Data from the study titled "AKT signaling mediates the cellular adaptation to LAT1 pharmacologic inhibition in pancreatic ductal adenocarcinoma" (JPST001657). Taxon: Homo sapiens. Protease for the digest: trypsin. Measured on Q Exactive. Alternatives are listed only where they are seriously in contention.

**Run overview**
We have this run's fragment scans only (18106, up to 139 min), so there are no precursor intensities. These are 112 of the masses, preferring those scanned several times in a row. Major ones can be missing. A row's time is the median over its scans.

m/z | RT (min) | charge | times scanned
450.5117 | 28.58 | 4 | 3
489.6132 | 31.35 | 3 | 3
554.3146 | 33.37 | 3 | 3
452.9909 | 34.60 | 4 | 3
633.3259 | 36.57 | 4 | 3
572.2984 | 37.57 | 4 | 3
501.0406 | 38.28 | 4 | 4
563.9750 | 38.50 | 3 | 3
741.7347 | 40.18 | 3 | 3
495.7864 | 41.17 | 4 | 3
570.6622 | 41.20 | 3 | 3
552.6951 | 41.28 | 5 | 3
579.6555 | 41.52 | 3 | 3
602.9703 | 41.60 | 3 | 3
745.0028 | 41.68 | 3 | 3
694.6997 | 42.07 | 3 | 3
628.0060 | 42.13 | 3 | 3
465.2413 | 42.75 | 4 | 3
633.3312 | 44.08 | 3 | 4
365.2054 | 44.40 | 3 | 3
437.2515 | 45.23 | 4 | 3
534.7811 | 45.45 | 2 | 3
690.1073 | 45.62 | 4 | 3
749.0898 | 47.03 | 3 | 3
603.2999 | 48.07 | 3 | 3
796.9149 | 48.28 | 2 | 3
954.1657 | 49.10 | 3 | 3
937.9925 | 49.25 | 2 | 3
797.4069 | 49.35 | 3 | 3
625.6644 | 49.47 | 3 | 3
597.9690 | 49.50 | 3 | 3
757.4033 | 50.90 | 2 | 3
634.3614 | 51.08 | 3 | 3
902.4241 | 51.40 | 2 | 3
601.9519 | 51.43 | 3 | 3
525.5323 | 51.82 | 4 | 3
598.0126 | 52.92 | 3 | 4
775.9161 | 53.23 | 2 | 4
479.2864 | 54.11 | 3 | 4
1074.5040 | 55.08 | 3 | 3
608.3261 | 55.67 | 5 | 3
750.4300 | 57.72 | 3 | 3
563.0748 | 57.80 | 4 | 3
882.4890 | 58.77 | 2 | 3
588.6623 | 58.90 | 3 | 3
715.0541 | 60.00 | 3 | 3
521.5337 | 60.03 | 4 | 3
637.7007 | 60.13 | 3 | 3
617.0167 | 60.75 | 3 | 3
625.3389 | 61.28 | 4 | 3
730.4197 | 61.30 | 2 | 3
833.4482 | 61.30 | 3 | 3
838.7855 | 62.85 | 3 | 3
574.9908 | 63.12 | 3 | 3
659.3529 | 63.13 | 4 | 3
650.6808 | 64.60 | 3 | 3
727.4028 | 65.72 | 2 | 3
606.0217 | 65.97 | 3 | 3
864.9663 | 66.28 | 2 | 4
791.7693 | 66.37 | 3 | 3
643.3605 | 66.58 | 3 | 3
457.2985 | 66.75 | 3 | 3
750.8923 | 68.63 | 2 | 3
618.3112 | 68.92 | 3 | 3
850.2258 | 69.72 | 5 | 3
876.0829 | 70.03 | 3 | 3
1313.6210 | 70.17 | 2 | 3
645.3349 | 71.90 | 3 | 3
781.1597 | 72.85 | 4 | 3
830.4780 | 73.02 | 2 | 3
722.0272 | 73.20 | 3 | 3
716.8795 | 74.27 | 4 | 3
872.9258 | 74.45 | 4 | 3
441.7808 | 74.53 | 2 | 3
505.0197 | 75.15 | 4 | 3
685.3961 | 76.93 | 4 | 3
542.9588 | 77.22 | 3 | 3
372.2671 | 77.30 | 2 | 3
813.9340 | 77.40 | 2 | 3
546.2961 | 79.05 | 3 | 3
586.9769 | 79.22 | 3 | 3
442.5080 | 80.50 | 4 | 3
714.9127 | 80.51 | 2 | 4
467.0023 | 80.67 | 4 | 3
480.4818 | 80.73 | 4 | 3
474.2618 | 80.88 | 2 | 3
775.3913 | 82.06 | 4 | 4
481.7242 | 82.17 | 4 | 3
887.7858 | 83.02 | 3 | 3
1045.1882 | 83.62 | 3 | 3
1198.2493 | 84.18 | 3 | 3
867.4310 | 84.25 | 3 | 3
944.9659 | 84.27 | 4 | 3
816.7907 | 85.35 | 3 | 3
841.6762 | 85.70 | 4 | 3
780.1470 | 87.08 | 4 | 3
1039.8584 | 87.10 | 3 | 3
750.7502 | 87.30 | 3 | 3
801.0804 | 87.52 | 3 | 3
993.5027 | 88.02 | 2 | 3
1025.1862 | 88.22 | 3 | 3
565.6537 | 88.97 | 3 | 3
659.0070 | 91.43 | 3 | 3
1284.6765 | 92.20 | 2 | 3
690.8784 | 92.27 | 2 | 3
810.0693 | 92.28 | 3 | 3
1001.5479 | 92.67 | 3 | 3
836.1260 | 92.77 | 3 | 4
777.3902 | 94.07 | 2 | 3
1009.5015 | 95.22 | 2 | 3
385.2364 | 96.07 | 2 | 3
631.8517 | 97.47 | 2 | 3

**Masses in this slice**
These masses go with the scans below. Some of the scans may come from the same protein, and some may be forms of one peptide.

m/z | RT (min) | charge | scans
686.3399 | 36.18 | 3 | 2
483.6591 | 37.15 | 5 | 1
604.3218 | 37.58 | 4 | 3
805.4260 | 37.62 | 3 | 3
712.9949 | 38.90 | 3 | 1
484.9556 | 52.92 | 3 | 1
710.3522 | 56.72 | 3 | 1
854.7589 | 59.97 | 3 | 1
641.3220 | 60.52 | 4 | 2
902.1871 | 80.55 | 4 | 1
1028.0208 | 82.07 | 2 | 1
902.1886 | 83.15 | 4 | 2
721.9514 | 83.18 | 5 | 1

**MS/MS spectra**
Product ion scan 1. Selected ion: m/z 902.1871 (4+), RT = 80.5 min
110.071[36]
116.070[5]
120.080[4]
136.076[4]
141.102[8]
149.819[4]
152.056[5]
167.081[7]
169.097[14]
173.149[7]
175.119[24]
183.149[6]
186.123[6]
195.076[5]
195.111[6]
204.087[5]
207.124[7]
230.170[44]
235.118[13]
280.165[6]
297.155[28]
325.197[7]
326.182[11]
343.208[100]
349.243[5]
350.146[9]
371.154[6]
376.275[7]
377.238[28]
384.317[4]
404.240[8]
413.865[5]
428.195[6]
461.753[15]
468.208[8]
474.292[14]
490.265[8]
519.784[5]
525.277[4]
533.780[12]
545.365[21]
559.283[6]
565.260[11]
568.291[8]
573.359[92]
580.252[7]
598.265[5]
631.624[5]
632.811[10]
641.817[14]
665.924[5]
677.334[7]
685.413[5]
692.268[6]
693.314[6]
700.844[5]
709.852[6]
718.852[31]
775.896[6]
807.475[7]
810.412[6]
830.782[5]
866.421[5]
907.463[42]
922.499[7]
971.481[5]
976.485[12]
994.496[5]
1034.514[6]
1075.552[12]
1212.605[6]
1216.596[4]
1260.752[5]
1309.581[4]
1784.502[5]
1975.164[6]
Identified fragments:
110.071 → imm. H
120.080 → imm. F
141.102 → internal-PA-CO
169.097 → internal-PA
175.119 → y1
195.111 → internal-PP
207.124 → internal-PH-CO
230.170 → tag ion
235.118 → internal-PH
297.155 → internal-PAQ
325.197 → y3-H2O
326.182 → y3-NH3
343.208 → y3
349.243 → a1
350.146 → internal-PHN[Deamidated]
371.154 → internal-PSAD
377.238 → b1
404.240 → b5 2+
428.195 → internal-PAQM
461.753 → b6 2+
468.208 → internal-PPSAD
474.292 → b2
490.265 → b7 2+
533.780 → b8 2+
545.365 → a3
565.260 → internal-PPPSAD
568.291 → b9-H2O 2+
573.359 → b3
632.811 → b10-H2O 2+
641.817 → b10 2+
677.334 → b11 2+
718.852 → b12-H2O 2+
775.896 → b13-NH3 2+
807.475 → b5
810.412 → y8
907.463 → y9
922.499 → b6
976.485 → y10-H3PO4
1075.552 → y11-H3PO4
1212.605 → y12-H3PO4
Putative IDs:
1. [TMT6plex]-FPVPHN[Deamidated]GSSEATLPAQMSTLHVS[Phospho]PPPSADPAR: very likely
From: PDZ and LIM domain protein 4 (PDLIM4, P50479)

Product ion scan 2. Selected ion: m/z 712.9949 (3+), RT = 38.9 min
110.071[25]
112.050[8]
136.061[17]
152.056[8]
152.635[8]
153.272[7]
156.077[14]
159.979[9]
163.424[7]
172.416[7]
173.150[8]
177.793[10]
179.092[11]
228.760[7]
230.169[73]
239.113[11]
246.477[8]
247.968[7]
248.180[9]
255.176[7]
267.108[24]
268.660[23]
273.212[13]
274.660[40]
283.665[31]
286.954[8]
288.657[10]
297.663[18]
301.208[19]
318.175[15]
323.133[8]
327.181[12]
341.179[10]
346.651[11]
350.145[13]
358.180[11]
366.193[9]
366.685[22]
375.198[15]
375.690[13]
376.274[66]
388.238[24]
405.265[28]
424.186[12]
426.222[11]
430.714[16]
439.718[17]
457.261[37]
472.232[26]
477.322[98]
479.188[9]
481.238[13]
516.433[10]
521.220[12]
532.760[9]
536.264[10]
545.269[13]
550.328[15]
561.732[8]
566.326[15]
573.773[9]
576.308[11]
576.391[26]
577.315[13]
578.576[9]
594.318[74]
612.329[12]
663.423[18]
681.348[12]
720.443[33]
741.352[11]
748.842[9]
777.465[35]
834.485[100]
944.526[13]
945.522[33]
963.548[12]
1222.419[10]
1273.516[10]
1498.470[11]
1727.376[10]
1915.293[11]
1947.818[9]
Identified fragments:
110.071 → imm. H
230.169 → tag ion
273.212 → a1
297.663 → b4-H3PO4 2+
301.208 → b1
341.179 → b5-H3PO4 2+
346.651 → b4 2+
376.274 → y1
388.238 → b2
457.261 → b3-H3PO4
477.322 → y2
576.391 → y3
594.318 → b4-H3PO4
663.423 → y4
681.348 → b5-H3PO4
720.443 → y5
777.465 → y6
834.485 → y7
944.526 → y8-H2O
945.522 → y8-NH3
Putative IDs:
1. [TMT6plex]-ASS[Phospho]HSS[Phospho]QTQGGGSVTK[TMT6plex]: likely
2. [TMT6plex]-ASS[Phospho]HSSQT[Phospho]QGGGSVTK[TMT6plex]: long shot
3. [TMT6plex]-ASSHS[Phospho]S[Phospho]QTQGGGSVTK[TMT6plex]: long shot
From: Prelamin-A/C (LMNA, P02545)

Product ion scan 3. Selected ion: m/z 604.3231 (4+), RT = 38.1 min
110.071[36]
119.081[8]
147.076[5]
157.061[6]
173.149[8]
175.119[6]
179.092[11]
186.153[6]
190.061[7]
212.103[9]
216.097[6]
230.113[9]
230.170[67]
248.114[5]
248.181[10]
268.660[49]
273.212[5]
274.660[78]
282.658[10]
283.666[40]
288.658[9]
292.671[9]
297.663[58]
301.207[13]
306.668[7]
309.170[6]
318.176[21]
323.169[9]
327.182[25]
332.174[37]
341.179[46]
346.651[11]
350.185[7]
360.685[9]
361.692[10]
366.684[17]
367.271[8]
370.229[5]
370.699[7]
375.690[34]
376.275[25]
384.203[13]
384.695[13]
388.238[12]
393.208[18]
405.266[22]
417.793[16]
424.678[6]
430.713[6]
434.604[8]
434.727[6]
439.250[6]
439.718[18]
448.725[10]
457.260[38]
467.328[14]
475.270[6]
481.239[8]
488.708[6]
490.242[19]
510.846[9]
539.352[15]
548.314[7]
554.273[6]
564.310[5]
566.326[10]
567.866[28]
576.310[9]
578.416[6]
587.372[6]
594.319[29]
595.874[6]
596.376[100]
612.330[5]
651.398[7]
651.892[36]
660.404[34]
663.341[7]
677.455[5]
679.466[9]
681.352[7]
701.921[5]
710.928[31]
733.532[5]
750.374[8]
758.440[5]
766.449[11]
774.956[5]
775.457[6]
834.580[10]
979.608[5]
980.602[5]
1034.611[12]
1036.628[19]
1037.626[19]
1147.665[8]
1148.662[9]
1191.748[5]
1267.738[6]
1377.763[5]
Identified fragments:
110.071 → imm. H
212.103 → internal-QT-H2O
216.097 → internal-SQ
230.113 → internal-QT
230.170 → tag ion
273.212 → a1
297.663 → b4-H2O 2+
301.207 → b1
306.668 → b4 2+
341.179 → b5-H3PO4 2+
367.271 → y2 2+
370.229 → b2-H2O
376.275 → y1
384.695 → b6-H3PO4 2+
388.238 → b2
417.793 → y3 2+
424.678 → b6-H2O 2+
448.725 → b7-H3PO4 2+
457.260 → b3-H2O
467.328 → y4 2+
475.270 → b3
488.708 → b7-H2O 2+
510.846 → y5 2+
539.352 → y6 2+
567.866 → y7 2+
587.372 → y8-H2O 2+
594.319 → b4-H2O
596.376 → y8 2+
612.330 → b4
651.398 → y9-H2O 2+
651.892 → y9-NH3 2+
660.404 → y9 2+
681.352 → b5-H3PO4
701.921 → y10-H2O 2+
710.928 → y10 2+
733.532 → y2
766.449 → y11-NH3 2+
774.956 → y11 2+
775.457 → y11 2+ iso1
834.580 → y3
1191.748 → y8
Putative IDs:
1. [TMT6plex]-ASSHS[Phospho]SQTQGGGSVTK[TMT6plex]K[TMT6plex]: likely
2. [TMT6plex]-ASSHSS[Phospho]QTQGGGSVTK[TMT6plex]K[TMT6plex]: long shot
From: Prelamin-A/C (LMNA, P02545)

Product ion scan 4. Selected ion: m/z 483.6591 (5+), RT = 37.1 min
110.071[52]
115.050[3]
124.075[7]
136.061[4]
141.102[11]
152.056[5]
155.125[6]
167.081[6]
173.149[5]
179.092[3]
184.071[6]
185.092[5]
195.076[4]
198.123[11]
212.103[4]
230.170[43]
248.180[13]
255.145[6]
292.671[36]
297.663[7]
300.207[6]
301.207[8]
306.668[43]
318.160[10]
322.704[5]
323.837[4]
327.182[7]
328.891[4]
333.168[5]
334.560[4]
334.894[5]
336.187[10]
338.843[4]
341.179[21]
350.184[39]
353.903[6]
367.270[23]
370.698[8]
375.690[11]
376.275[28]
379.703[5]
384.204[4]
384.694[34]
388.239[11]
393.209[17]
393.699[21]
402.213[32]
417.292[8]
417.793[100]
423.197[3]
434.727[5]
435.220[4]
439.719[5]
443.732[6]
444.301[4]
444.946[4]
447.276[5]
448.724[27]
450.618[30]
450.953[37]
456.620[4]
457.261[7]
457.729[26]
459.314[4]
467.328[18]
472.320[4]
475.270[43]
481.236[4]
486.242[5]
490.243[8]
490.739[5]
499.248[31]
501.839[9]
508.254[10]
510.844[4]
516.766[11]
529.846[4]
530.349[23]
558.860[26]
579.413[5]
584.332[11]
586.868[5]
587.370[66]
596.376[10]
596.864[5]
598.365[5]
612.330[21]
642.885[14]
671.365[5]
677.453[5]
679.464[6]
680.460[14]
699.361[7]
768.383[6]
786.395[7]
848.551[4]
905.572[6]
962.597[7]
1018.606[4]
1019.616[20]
Identified fragments:
110.071 → imm. H
115.050 → internal-GG
230.170 → tag ion
297.663 → b4-H2O 2+
301.207 → b1
306.668 → b4 2+
341.179 → b5-H2O 2+
350.184 → b5 2+
367.270 → y2 2+
376.275 → y1
384.694 → b6-H2O 2+
388.239 → b2
393.699 → b6 2+
417.793 → y3 2+
447.276 → a3
448.724 → b7-H2O 2+
457.261 → b3-H2O
457.729 → b7 2+
459.314 → internal-TK[TMT6plex]
467.328 → y4 2+
475.270 → b3
499.248 → b8-H2O 2+
501.839 → y5-H3PO4 2+
508.254 → b8 2+
530.349 → y6-H3PO4 2+
558.860 → y7-H3PO4 2+
584.332 → a4
587.370 → y8-H3PO4 2+
612.330 → b4
671.365 → a5
699.361 → b5
768.383 → b6-H2O
786.395 → b6
Putative IDs:
1. [TMT6plex]-ASSHSSQTQGGGS[Phospho]VTK[TMT6plex]K[TMT6plex]: near certain
From: Prelamin-A/C (LMNA, P02545)

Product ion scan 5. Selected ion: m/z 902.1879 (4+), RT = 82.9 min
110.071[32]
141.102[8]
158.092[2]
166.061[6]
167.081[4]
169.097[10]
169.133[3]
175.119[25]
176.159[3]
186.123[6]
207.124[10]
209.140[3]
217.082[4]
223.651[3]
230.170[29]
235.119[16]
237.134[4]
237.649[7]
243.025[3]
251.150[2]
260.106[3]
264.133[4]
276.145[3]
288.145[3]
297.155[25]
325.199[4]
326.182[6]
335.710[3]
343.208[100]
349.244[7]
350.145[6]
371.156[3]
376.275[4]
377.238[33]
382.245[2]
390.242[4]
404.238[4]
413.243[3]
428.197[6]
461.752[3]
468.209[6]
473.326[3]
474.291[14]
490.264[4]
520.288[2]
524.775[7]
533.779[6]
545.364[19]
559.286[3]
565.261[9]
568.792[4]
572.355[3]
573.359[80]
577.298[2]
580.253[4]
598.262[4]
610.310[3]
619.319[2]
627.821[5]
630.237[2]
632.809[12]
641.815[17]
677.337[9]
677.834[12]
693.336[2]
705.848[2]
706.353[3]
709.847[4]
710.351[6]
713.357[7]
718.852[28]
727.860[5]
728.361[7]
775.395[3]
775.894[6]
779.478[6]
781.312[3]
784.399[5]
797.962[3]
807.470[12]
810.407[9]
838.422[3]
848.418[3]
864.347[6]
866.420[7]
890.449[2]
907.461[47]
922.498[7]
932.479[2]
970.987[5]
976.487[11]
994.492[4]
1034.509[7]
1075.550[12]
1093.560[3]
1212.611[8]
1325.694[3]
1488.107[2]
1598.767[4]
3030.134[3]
Same precursor as scan 1, but 2 min later. A modification may sit on another residue here, which would move the fragments between the two sites. Shared peaks include that scan's b5 2+, b6, b6 2+, b7 2+, y1, y3, y8 and y9.
Identified fragments:
110.071 → imm. H
141.102 → internal-PA-CO
158.092 → y1-NH3
169.097 → internal-PA
175.119 → y1
207.124 → internal-PH-CO
209.140 → internal-HV-CO
217.082 → internal-SE
230.170 → tag ion
235.119 → internal-PH
237.134 → internal-HV
251.150 → internal-LH
260.106 → internal-QM
297.155 → internal-PAQ
325.199 → y3-H2O
326.182 → y3-NH3
343.208 → y3
349.244 → a1
350.145 → internal-PHN[Deamidated]
371.156 → internal-PSAD
377.238 → b1
404.238 → b5 2+
428.197 → internal-PAQM
461.752 → b6 2+
468.209 → internal-PPSAD
474.291 → b2
490.264 → b7 2+
524.775 → b8-H3PO4 2+
545.364 → a3
565.261 → internal-PPPSAD
573.359 → b3
632.809 → b10-H3PO4 2+
713.357 → y7
718.852 → b12-H3PO4 2+
775.395 → b13-H3PO4 2+
779.478 → a5
807.470 → b5
810.407 → y8
907.461 → y9
922.498 → b6
970.987 → y19-H2O 2+
976.487 → y10-H2O
994.492 → y10
1075.550 → y11-H2O
1093.560 → y11
1212.611 → y12-H2O
1325.694 → y13-H2O
Putative IDs:
1. [TMT6plex]-FPVPHN[Deamidated]GS[Phospho]SEATLPAQMSTLHVSPPPSADPAR: very likely
From: PDZ and LIM domain protein 4 (PDLIM4, P50479)

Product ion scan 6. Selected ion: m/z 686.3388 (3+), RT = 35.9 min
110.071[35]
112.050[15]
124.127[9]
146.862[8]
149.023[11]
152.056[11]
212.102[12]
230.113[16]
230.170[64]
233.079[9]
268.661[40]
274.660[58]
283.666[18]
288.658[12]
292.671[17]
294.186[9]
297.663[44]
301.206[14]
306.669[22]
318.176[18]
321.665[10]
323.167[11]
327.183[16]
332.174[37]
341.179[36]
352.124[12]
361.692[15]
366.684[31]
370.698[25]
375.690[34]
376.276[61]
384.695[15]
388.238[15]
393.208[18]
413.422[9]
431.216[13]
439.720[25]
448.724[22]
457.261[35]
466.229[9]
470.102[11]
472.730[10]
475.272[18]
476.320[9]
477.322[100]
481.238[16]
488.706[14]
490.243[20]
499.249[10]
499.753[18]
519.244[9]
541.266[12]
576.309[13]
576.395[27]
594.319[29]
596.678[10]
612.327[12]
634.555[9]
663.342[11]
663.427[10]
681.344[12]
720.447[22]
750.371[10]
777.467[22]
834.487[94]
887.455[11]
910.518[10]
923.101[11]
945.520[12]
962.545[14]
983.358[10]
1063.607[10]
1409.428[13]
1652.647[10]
Compared with scan 4, the neutral mass is about 357.26 Da lighter. The peaks in common include scan 4's b1, b2, b3, b4, b4 2+ and y1.
Identified fragments:
110.071 → imm. H
212.102 → internal-QT-H2O
230.113 → internal-QT
230.170 → tag ion
297.663 → b4-H2O 2+
301.206 → b1
306.669 → b4 2+
341.179 → b5-H3PO4 2+
376.276 → y1
384.695 → b6-H3PO4 2+
388.238 → b2
448.724 → b7-H3PO4 2+
457.261 → b3-H2O
475.272 → b3
477.322 → y2
488.706 → b7-H2O 2+
499.249 → b8-H3PO4 2+
576.395 → y3
594.319 → b4-H2O
612.327 → b4
663.427 → y4
681.344 → b5-H3PO4
720.447 → y5
777.467 → y6
834.487 → y7
945.520 → y8-NH3
962.545 → y8
1063.607 → y9
Putative IDs:
1. [TMT6plex]-ASSHS[Phospho]SQTQGGGSVTK[TMT6plex]: very likely
From: Prelamin-A/C (LMNA, P02545)

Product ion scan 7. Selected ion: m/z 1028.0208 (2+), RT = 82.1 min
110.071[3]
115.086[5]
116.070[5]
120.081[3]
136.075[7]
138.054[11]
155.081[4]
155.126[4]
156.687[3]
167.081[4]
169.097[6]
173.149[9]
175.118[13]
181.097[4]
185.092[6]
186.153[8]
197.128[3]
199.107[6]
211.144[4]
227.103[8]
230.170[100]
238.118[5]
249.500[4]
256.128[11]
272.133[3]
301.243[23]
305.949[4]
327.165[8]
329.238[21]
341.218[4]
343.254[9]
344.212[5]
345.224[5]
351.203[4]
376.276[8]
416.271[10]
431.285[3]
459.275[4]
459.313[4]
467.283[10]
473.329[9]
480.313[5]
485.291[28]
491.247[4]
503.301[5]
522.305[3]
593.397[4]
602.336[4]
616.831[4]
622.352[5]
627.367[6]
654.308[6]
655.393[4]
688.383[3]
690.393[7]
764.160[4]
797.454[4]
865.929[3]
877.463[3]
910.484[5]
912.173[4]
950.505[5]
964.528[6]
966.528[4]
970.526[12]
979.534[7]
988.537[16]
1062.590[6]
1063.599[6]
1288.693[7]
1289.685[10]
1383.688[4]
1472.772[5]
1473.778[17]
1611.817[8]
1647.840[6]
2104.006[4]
Identified fragments:
120.081 → imm. F
175.118 → y1
230.170 → tag ion
238.118 → internal-PAS-H2O
256.128 → internal-PAS
301.243 → a1
329.238 → b1
416.271 → b2
485.291 → b3-H3PO4
522.305 → y4
690.393 → y6
1062.590 → y10
1063.599 → y10 iso1
1288.693 → y12
1289.685 → y12 iso1
1472.772 → y14
Putative IDs:
1. [TMT6plex]-VSS[Phospho]PSPELGTTPASIFR: likely
2. [TMT6plex]-VSSPS[Phospho]PELGTTPASIFR: long shot
From: GAS2-like protein 1 (GAS2L1, Q99501)

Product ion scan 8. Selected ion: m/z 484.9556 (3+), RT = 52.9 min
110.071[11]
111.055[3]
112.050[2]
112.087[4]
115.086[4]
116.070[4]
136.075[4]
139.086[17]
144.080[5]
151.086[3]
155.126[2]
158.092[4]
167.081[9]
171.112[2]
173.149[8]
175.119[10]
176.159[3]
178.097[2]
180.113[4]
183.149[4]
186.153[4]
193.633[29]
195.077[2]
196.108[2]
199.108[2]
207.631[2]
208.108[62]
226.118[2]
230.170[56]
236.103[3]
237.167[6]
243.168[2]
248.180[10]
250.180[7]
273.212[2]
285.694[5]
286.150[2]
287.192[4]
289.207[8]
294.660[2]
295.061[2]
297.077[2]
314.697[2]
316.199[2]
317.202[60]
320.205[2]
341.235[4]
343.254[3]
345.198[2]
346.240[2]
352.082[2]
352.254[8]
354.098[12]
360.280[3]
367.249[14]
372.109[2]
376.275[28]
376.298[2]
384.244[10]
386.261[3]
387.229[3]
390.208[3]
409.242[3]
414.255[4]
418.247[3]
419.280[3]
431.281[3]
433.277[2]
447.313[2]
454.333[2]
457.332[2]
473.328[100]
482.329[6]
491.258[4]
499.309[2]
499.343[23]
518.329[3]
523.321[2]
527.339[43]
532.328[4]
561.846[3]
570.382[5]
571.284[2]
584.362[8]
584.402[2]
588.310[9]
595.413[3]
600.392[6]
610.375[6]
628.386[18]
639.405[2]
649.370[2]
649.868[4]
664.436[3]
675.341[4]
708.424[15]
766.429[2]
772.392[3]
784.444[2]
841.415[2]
Identified fragments:
112.087 → imm. R-NH3
158.092 → y1-NH3
175.119 → y1
230.170 → tag ion
250.180 → b2 2+
286.150 → y2-NH3
294.660 → y5 2+
341.235 → b4 2+
343.254 → b1
390.208 → y3
433.277 → b6 2+
482.329 → b2-NH3
491.258 → y4
523.321 → b8-H2O 2+
532.328 → b8 2+
571.284 → y5-NH3
588.310 → y5
595.413 → b3-NH3
664.436 → b4-NH3
675.341 → y6
772.392 → y7
841.415 → y8
Putative IDs:
1. [TMT6plex]-LRLS[Dehydrated]PSPTSQR: toss-up
From: Prelamin-A/C (LMNA, P02545), if the peptide is right

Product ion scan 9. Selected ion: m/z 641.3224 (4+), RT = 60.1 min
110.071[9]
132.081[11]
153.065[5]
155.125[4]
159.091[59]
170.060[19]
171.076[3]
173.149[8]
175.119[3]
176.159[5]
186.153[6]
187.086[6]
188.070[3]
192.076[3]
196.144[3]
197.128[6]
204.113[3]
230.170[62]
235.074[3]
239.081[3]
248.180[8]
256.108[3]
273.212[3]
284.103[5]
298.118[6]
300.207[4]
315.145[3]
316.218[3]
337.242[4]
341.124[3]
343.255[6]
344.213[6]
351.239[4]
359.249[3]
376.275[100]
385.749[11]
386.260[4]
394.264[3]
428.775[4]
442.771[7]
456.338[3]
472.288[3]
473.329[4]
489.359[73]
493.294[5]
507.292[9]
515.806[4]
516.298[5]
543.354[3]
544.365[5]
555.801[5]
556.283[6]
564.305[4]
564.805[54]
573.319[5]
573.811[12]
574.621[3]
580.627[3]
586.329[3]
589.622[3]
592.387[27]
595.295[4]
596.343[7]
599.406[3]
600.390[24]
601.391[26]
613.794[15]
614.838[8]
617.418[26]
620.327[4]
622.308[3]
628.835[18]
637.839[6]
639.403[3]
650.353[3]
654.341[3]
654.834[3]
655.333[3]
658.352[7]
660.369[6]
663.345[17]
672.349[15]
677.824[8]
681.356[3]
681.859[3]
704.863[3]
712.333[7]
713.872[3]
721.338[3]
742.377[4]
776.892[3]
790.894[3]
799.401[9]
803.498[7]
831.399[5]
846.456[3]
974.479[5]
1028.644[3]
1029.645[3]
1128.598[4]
Identified fragments:
159.091 → imm. W
230.170 → tag ion
235.074 → internal-SM[Oxidation]
315.145 → internal-WQ
316.218 → a1
344.213 → b1
351.239 → b2 2+
359.249 → y1-NH3
376.275 → y1
385.749 → b3-H3PO4 2+
442.771 → b4-H3PO4 2+
489.359 → y2
507.292 → b5-H3PO4 2+
556.283 → b5 2+
564.805 → b6-H3PO4 2+
599.406 → y3-H2O
600.390 → y3-NH3
613.794 → b6 2+
617.418 → y3
628.835 → b7-H3PO4 2+
672.349 → b8-H3PO4 2+
677.824 → b7 2+
712.333 → b8-H2O 2+
721.338 → b8 2+
803.498 → y4
831.399 → b11-H3PO4 2+
1128.598 → b6-H3PO4
Putative IDs:
1. [TMT6plex]-NK[TMT6plex]S[Phospho]NEDQSM[Oxidation]GNWQIK[TMT6plex]: near certain
From: Prelamin-A/C (LMNA, P02545)

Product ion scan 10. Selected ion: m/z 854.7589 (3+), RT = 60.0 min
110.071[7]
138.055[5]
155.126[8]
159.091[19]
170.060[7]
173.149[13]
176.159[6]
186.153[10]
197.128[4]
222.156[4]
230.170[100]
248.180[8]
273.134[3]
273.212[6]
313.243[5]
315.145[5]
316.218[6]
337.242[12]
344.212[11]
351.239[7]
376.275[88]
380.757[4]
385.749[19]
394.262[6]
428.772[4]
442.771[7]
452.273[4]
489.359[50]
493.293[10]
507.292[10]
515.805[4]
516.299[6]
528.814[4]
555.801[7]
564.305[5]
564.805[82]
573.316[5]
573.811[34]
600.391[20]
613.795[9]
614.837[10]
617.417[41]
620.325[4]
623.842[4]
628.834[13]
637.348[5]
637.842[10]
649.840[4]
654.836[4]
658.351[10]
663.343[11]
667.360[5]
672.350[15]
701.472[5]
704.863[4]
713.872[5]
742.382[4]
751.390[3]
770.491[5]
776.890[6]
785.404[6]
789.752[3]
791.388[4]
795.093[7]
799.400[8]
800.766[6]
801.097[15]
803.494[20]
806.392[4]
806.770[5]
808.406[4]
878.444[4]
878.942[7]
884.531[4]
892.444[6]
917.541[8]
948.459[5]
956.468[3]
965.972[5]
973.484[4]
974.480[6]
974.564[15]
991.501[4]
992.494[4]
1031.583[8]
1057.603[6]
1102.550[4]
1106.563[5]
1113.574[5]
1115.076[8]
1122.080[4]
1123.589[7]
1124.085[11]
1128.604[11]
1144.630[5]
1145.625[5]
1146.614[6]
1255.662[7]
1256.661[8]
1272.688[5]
Same neutral mass as scan 9, at another charge and at about the same time. Shared peaks include that scan's b1, b2 2+, b6 2+, y1, y2, y3 and y4.
Identified fragments:
159.091 → imm. W
230.170 → tag ion
315.145 → internal-WQ
316.218 → a1
344.212 → b1
351.239 → b2 2+
376.275 → y1
385.749 → b3-H3PO4 2+
442.771 → b4-H3PO4 2+
489.359 → y2
507.292 → b5-H3PO4 2+
564.805 → b6-H3PO4 2+
600.391 → y3-NH3
613.795 → b6 2+
617.417 → y3
628.834 → b7-H3PO4 2+
672.350 → b8-H3PO4 2+
701.472 → b2
770.491 → b3-H3PO4
803.494 → y4
884.531 → b4-H3PO4
917.541 → y5
974.564 → y6
1057.603 → y7-CH4SO
1128.604 → b6-H3PO4
1144.630 → y8-CH4SO
1145.625 → y8-CH4SO iso1
1256.661 → b7-H3PO4
1272.688 → y9-CH4SO
Putative IDs:
1. [TMT6plex]-NK[TMT6plex]S[Phospho]NEDQSM[Oxidation]GNWQIK[TMT6plex]: near certain
From: Prelamin-A/C (LMNA, P02545)

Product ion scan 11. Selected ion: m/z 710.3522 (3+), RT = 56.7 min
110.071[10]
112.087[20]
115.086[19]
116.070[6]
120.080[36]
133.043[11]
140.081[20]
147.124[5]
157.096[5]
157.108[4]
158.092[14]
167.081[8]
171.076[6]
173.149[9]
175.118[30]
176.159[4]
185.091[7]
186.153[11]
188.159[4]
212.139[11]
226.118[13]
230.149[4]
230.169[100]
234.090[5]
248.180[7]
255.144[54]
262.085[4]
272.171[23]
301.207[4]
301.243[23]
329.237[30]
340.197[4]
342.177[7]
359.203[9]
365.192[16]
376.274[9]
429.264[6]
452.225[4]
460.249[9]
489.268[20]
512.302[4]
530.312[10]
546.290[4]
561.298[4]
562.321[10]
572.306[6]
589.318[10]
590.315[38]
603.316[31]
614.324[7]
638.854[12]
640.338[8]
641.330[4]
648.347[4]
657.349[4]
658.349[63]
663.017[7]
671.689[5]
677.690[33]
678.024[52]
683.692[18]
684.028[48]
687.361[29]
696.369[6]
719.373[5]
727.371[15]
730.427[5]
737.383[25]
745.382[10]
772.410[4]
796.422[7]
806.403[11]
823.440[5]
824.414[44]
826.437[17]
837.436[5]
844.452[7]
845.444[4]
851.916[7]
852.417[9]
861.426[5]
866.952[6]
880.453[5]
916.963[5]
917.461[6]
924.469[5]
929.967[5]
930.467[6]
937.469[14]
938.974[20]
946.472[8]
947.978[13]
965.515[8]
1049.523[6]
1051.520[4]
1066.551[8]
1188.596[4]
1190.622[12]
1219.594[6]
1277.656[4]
Identified fragments:
112.087 → imm. R-NH3
120.080 → imm. F
133.043 → imm. C(cam)
157.096 → internal-SP-CO
157.108 → y1-H2O
158.092 → y1-NH3
167.081 → internal-SP-H2O
175.118 → y1
185.091 → internal-SP
226.118 → internal-PQ
230.169 → tag ion
234.090 → internal-C[Carbamidomethyl]T-CO
255.144 → y2-NH3
262.085 → internal-C[Carbamidomethyl]T
272.171 → y2
301.243 → a1
329.237 → b1
342.177 → y3-NH3
359.203 → y3
460.249 → y4
489.268 → b2
561.298 → y5
562.321 → a3
572.306 → b3-H2O
590.315 → b3
603.316 → b8 2+
640.338 → y6-H2O
658.349 → y6
677.690 → precursor-H3PO4 3+
678.024 → precursor-H3PO4 3+ iso1
687.361 → b10-H3PO4 2+
719.373 → b4-H2O
727.371 → y7-H3PO4
737.383 → b4
796.422 → a5
806.403 → b5-H2O
824.414 → b5
826.437 → y8-H3PO4
851.916 → y15-H3PO4 2+
852.417 → y15-H3PO4 2+ iso1
880.453 → b14-H3PO4 2+
1049.523 → b7
1188.596 → b8-NH3
Putative IDs:
1. [TMT6plex]-VC[Carbamidomethyl]TFSPQRVS[Phospho]PTTSPR: near certain
From: GAS2-like protein 1 (GAS2L1, Q99501)

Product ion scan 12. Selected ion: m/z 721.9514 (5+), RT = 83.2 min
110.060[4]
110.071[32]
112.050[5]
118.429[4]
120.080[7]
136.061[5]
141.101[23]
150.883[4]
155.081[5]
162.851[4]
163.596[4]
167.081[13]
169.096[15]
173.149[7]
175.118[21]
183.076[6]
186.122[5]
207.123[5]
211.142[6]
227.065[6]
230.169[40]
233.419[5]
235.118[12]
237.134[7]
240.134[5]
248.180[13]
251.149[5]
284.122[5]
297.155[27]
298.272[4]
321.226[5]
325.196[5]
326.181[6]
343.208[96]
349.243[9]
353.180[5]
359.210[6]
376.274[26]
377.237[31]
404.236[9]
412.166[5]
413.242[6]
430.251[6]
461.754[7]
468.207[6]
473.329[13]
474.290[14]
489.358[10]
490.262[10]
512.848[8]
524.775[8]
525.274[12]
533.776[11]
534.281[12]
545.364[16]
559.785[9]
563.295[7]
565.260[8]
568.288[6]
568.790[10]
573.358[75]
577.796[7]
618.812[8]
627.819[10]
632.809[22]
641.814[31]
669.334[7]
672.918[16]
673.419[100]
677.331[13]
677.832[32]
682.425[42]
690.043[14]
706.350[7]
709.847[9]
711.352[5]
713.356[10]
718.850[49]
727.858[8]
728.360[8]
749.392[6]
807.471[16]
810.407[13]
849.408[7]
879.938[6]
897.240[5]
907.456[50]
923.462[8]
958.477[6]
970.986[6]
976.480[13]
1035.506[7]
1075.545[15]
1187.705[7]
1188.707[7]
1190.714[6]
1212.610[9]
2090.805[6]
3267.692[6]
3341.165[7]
The same neutral mass as scan 1, in a different charge state, but 3 min later. A modification may sit on another residue here, which would move the fragments between the two sites. The peaks in common include that scan's b5, b5 2+, b6 2+, b7 2+, y1, y3, y8 and y9.
Identified fragments:
110.071 → imm. H
120.080 → imm. F
141.101 → internal-PA-CO
163.596 → y3-NH3 2+
169.096 → internal-PA
175.118 → y1
207.123 → internal-PH-CO
211.142 → internal-LP
230.169 → tag ion
235.118 → internal-PH
237.134 → internal-HV
251.149 → internal-LH
284.122 → internal-ADP
297.155 → internal-PAQ
325.196 → y3-H2O
326.181 → y3-NH3
343.208 → y3
349.243 → a1
353.180 → internal-PPSA
377.237 → b1
404.236 → b5 2+
461.754 → b6 2+
468.207 → internal-PPSAD
474.290 → b2
490.262 → b7 2+
524.775 → b8-H3PO4 2+
545.364 → a3
565.260 → internal-PPPSAD
568.288 → b9-H3PO4 2+
573.358 → b3
632.809 → b10-H3PO4 2+
713.356 → y7
718.850 → b12-H3PO4 2+
807.471 → b5
810.407 → y8
907.456 → y9
923.462 → b16-H3PO4 2+
970.986 → y19-H2O 2+
976.480 → y10-H2O
1075.545 → y11-H2O
1212.610 → y12-H2O
Putative IDs:
1. [TMT6plex]-FPVPHN[Deamidated]GS[Phospho]SEATLPAQMSTLHVSPPPSADPAR: very likely
From: PDZ and LIM domain protein 4 (PDLIM4, P50479)

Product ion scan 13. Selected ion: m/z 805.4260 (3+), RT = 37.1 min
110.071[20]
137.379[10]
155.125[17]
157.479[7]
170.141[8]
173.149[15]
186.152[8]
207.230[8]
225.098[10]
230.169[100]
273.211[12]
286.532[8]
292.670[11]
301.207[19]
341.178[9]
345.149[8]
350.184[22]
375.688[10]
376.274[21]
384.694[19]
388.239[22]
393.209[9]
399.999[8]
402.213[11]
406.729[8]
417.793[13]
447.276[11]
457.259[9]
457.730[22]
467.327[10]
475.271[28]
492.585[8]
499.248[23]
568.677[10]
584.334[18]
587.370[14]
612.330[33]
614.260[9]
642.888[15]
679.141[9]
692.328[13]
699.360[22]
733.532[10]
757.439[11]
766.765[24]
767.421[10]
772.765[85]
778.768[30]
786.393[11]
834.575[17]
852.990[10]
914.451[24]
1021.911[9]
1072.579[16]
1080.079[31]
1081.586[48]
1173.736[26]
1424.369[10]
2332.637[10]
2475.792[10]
The same neutral mass as scan 4, in a different charge state and at about the same time. Recurring here: that scan's b4, b5, b5 2+, b6, b7 2+, y1, y3 2+ and y4 2+.
Identified fragments:
110.071 → imm. H
225.098 → internal-SH
230.169 → tag ion
273.211 → a1
301.207 → b1
341.178 → b5-H2O 2+
350.184 → b5 2+
376.274 → y1
384.694 → b6-H2O 2+
388.239 → b2
417.793 → y3 2+
447.276 → a3
457.259 → b3-H2O
457.730 → b7 2+
467.327 → y4 2+
475.271 → b3
499.248 → b8-H2O 2+
584.334 → a4
587.370 → y8-H3PO4 2+
612.330 → b4
692.328 → b13-H3PO4 2+
699.360 → b5
733.532 → y2
772.765 → precursor-H3PO4 3+
786.393 → b6
834.575 → y3
852.990 → y13-H3PO4 2+
914.451 → b7
1173.736 → y8-H3PO4
Putative IDs:
1. [TMT6plex]-ASSHSSQTQGGGS[Phospho]VTK[TMT6plex]K[TMT6plex]: very likely
2. [TMT6plex]-ASSHSSQT[Phospho]QGGGSVTK[TMT6plex]K[TMT6plex]: long shot
From: Prelamin-A/C (LMNA, P02545)

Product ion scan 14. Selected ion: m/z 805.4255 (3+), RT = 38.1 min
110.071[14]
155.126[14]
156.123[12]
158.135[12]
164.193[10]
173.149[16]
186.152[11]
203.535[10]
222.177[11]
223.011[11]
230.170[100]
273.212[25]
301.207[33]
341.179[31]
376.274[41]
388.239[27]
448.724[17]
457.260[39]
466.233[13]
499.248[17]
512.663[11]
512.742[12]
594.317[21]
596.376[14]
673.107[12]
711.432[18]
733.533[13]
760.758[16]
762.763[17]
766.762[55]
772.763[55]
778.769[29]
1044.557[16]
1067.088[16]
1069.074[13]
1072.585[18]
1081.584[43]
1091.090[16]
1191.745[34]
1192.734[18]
Same precursor as scan 13. A modification may sit on another residue here, which would move the fragments between the two sites. Shared peaks include that scan's b1, b2, y1 and y2.
Identified fragments:
110.071 → imm. H
230.170 → tag ion
273.212 → a1
301.207 → b1
341.179 → b5-H3PO4 2+
376.274 → y1
388.239 → b2
448.724 → b7-H3PO4 2+
457.260 → b3-H3PO4
499.248 → b8-H3PO4 2+
594.317 → b4-H3PO4
596.376 → y8 2+
733.533 → y2
772.763 → precursor-H3PO4 3+
1191.745 → y8
Putative IDs:
1. [TMT6plex]-ASS[Phospho]HSSQTQGGGSVTK[TMT6plex]K[TMT6plex]: likely
2. [TMT6plex]-ASSHS[Phospho]SQTQGGGSVTK[TMT6plex]K[TMT6plex]: long shot
From: Prelamin-A/C (LMNA, P02545)

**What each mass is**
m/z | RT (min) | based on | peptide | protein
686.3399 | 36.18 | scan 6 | [TMT6plex]-ASSHS[Phospho]SQTQGGGSVTK[TMT6plex] | LMNA
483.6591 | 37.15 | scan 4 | [TMT6plex]-ASSHSSQTQGGGS[Phospho]VTK[TMT6plex]K[TMT6plex] | LMNA
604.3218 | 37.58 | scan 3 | [TMT6plex]-ASSHS[Phospho]SQTQGGGSVTK[TMT6plex]K[TMT6plex] (site uncertain) | LMNA
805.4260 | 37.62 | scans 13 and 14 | [TMT6plex]-ASSHSSQTQGGGS[Phospho]VTK[TMT6plex]K[TMT6plex] (site uncertain) | LMNA
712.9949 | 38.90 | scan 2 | [TMT6plex]-ASS[Phospho]HSS[Phospho]QTQGGGSVTK[TMT6plex] (site uncertain) | LMNA
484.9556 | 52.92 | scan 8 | [TMT6plex]-LRLS[Dehydrated]PSPTSQR (only a guess) | LMNA, if the peptide is right
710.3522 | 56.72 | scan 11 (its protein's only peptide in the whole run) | [TMT6plex]-VC[Carbamidomethyl]TFSPQRVS[Phospho]PTTSPR | GAS2L1 (rests on one peptide)
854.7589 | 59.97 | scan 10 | [TMT6plex]-NK[TMT6plex]S[Phospho]NEDQSM[Oxidation]GNWQIK[TMT6plex] | LMNA
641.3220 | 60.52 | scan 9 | [TMT6plex]-NK[TMT6plex]S[Phospho]NEDQSM[Oxidation]GNWQIK[TMT6plex] | LMNA
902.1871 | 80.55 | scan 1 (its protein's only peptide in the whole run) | [TMT6plex]-FPVPHN[Deamidated]GSSEATLPAQMSTLHVS[Phospho]PPPSADPAR | PDLIM4 (rests on one peptide)
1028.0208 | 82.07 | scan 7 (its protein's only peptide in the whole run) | [TMT6plex]-VSS[Phospho]PSPELGTTPASIFR (site uncertain) | GAS2L1 (rests on one peptide)
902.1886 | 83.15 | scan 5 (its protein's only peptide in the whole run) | [TMT6plex]-FPVPHN[Deamidated]GS[Phospho]SEATLPAQMSTLHVSPPPSADPAR | PDLIM4 (rests on one peptide)
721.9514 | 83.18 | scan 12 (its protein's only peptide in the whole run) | [TMT6plex]-FPVPHN[Deamidated]GS[Phospho]SEATLPAQMSTLHVSPPPSADPAR | PDLIM4 (rests on one peptide)

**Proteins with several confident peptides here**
- Scans 2, 3, 4, 6, 9, 10, 13 and 14: 3 peptides of Prelamin-A/C (LMNA, P02545). These scans cover residues 402-418 and 456-470 of its 664 residues. Scan 8 may belong here too.
- Scans 7 and 11: 2 peptides of GAS2-like protein 1 (GAS2L1, Q99501). These scans cover residues 288-303 and 488-504 of its 681 residues.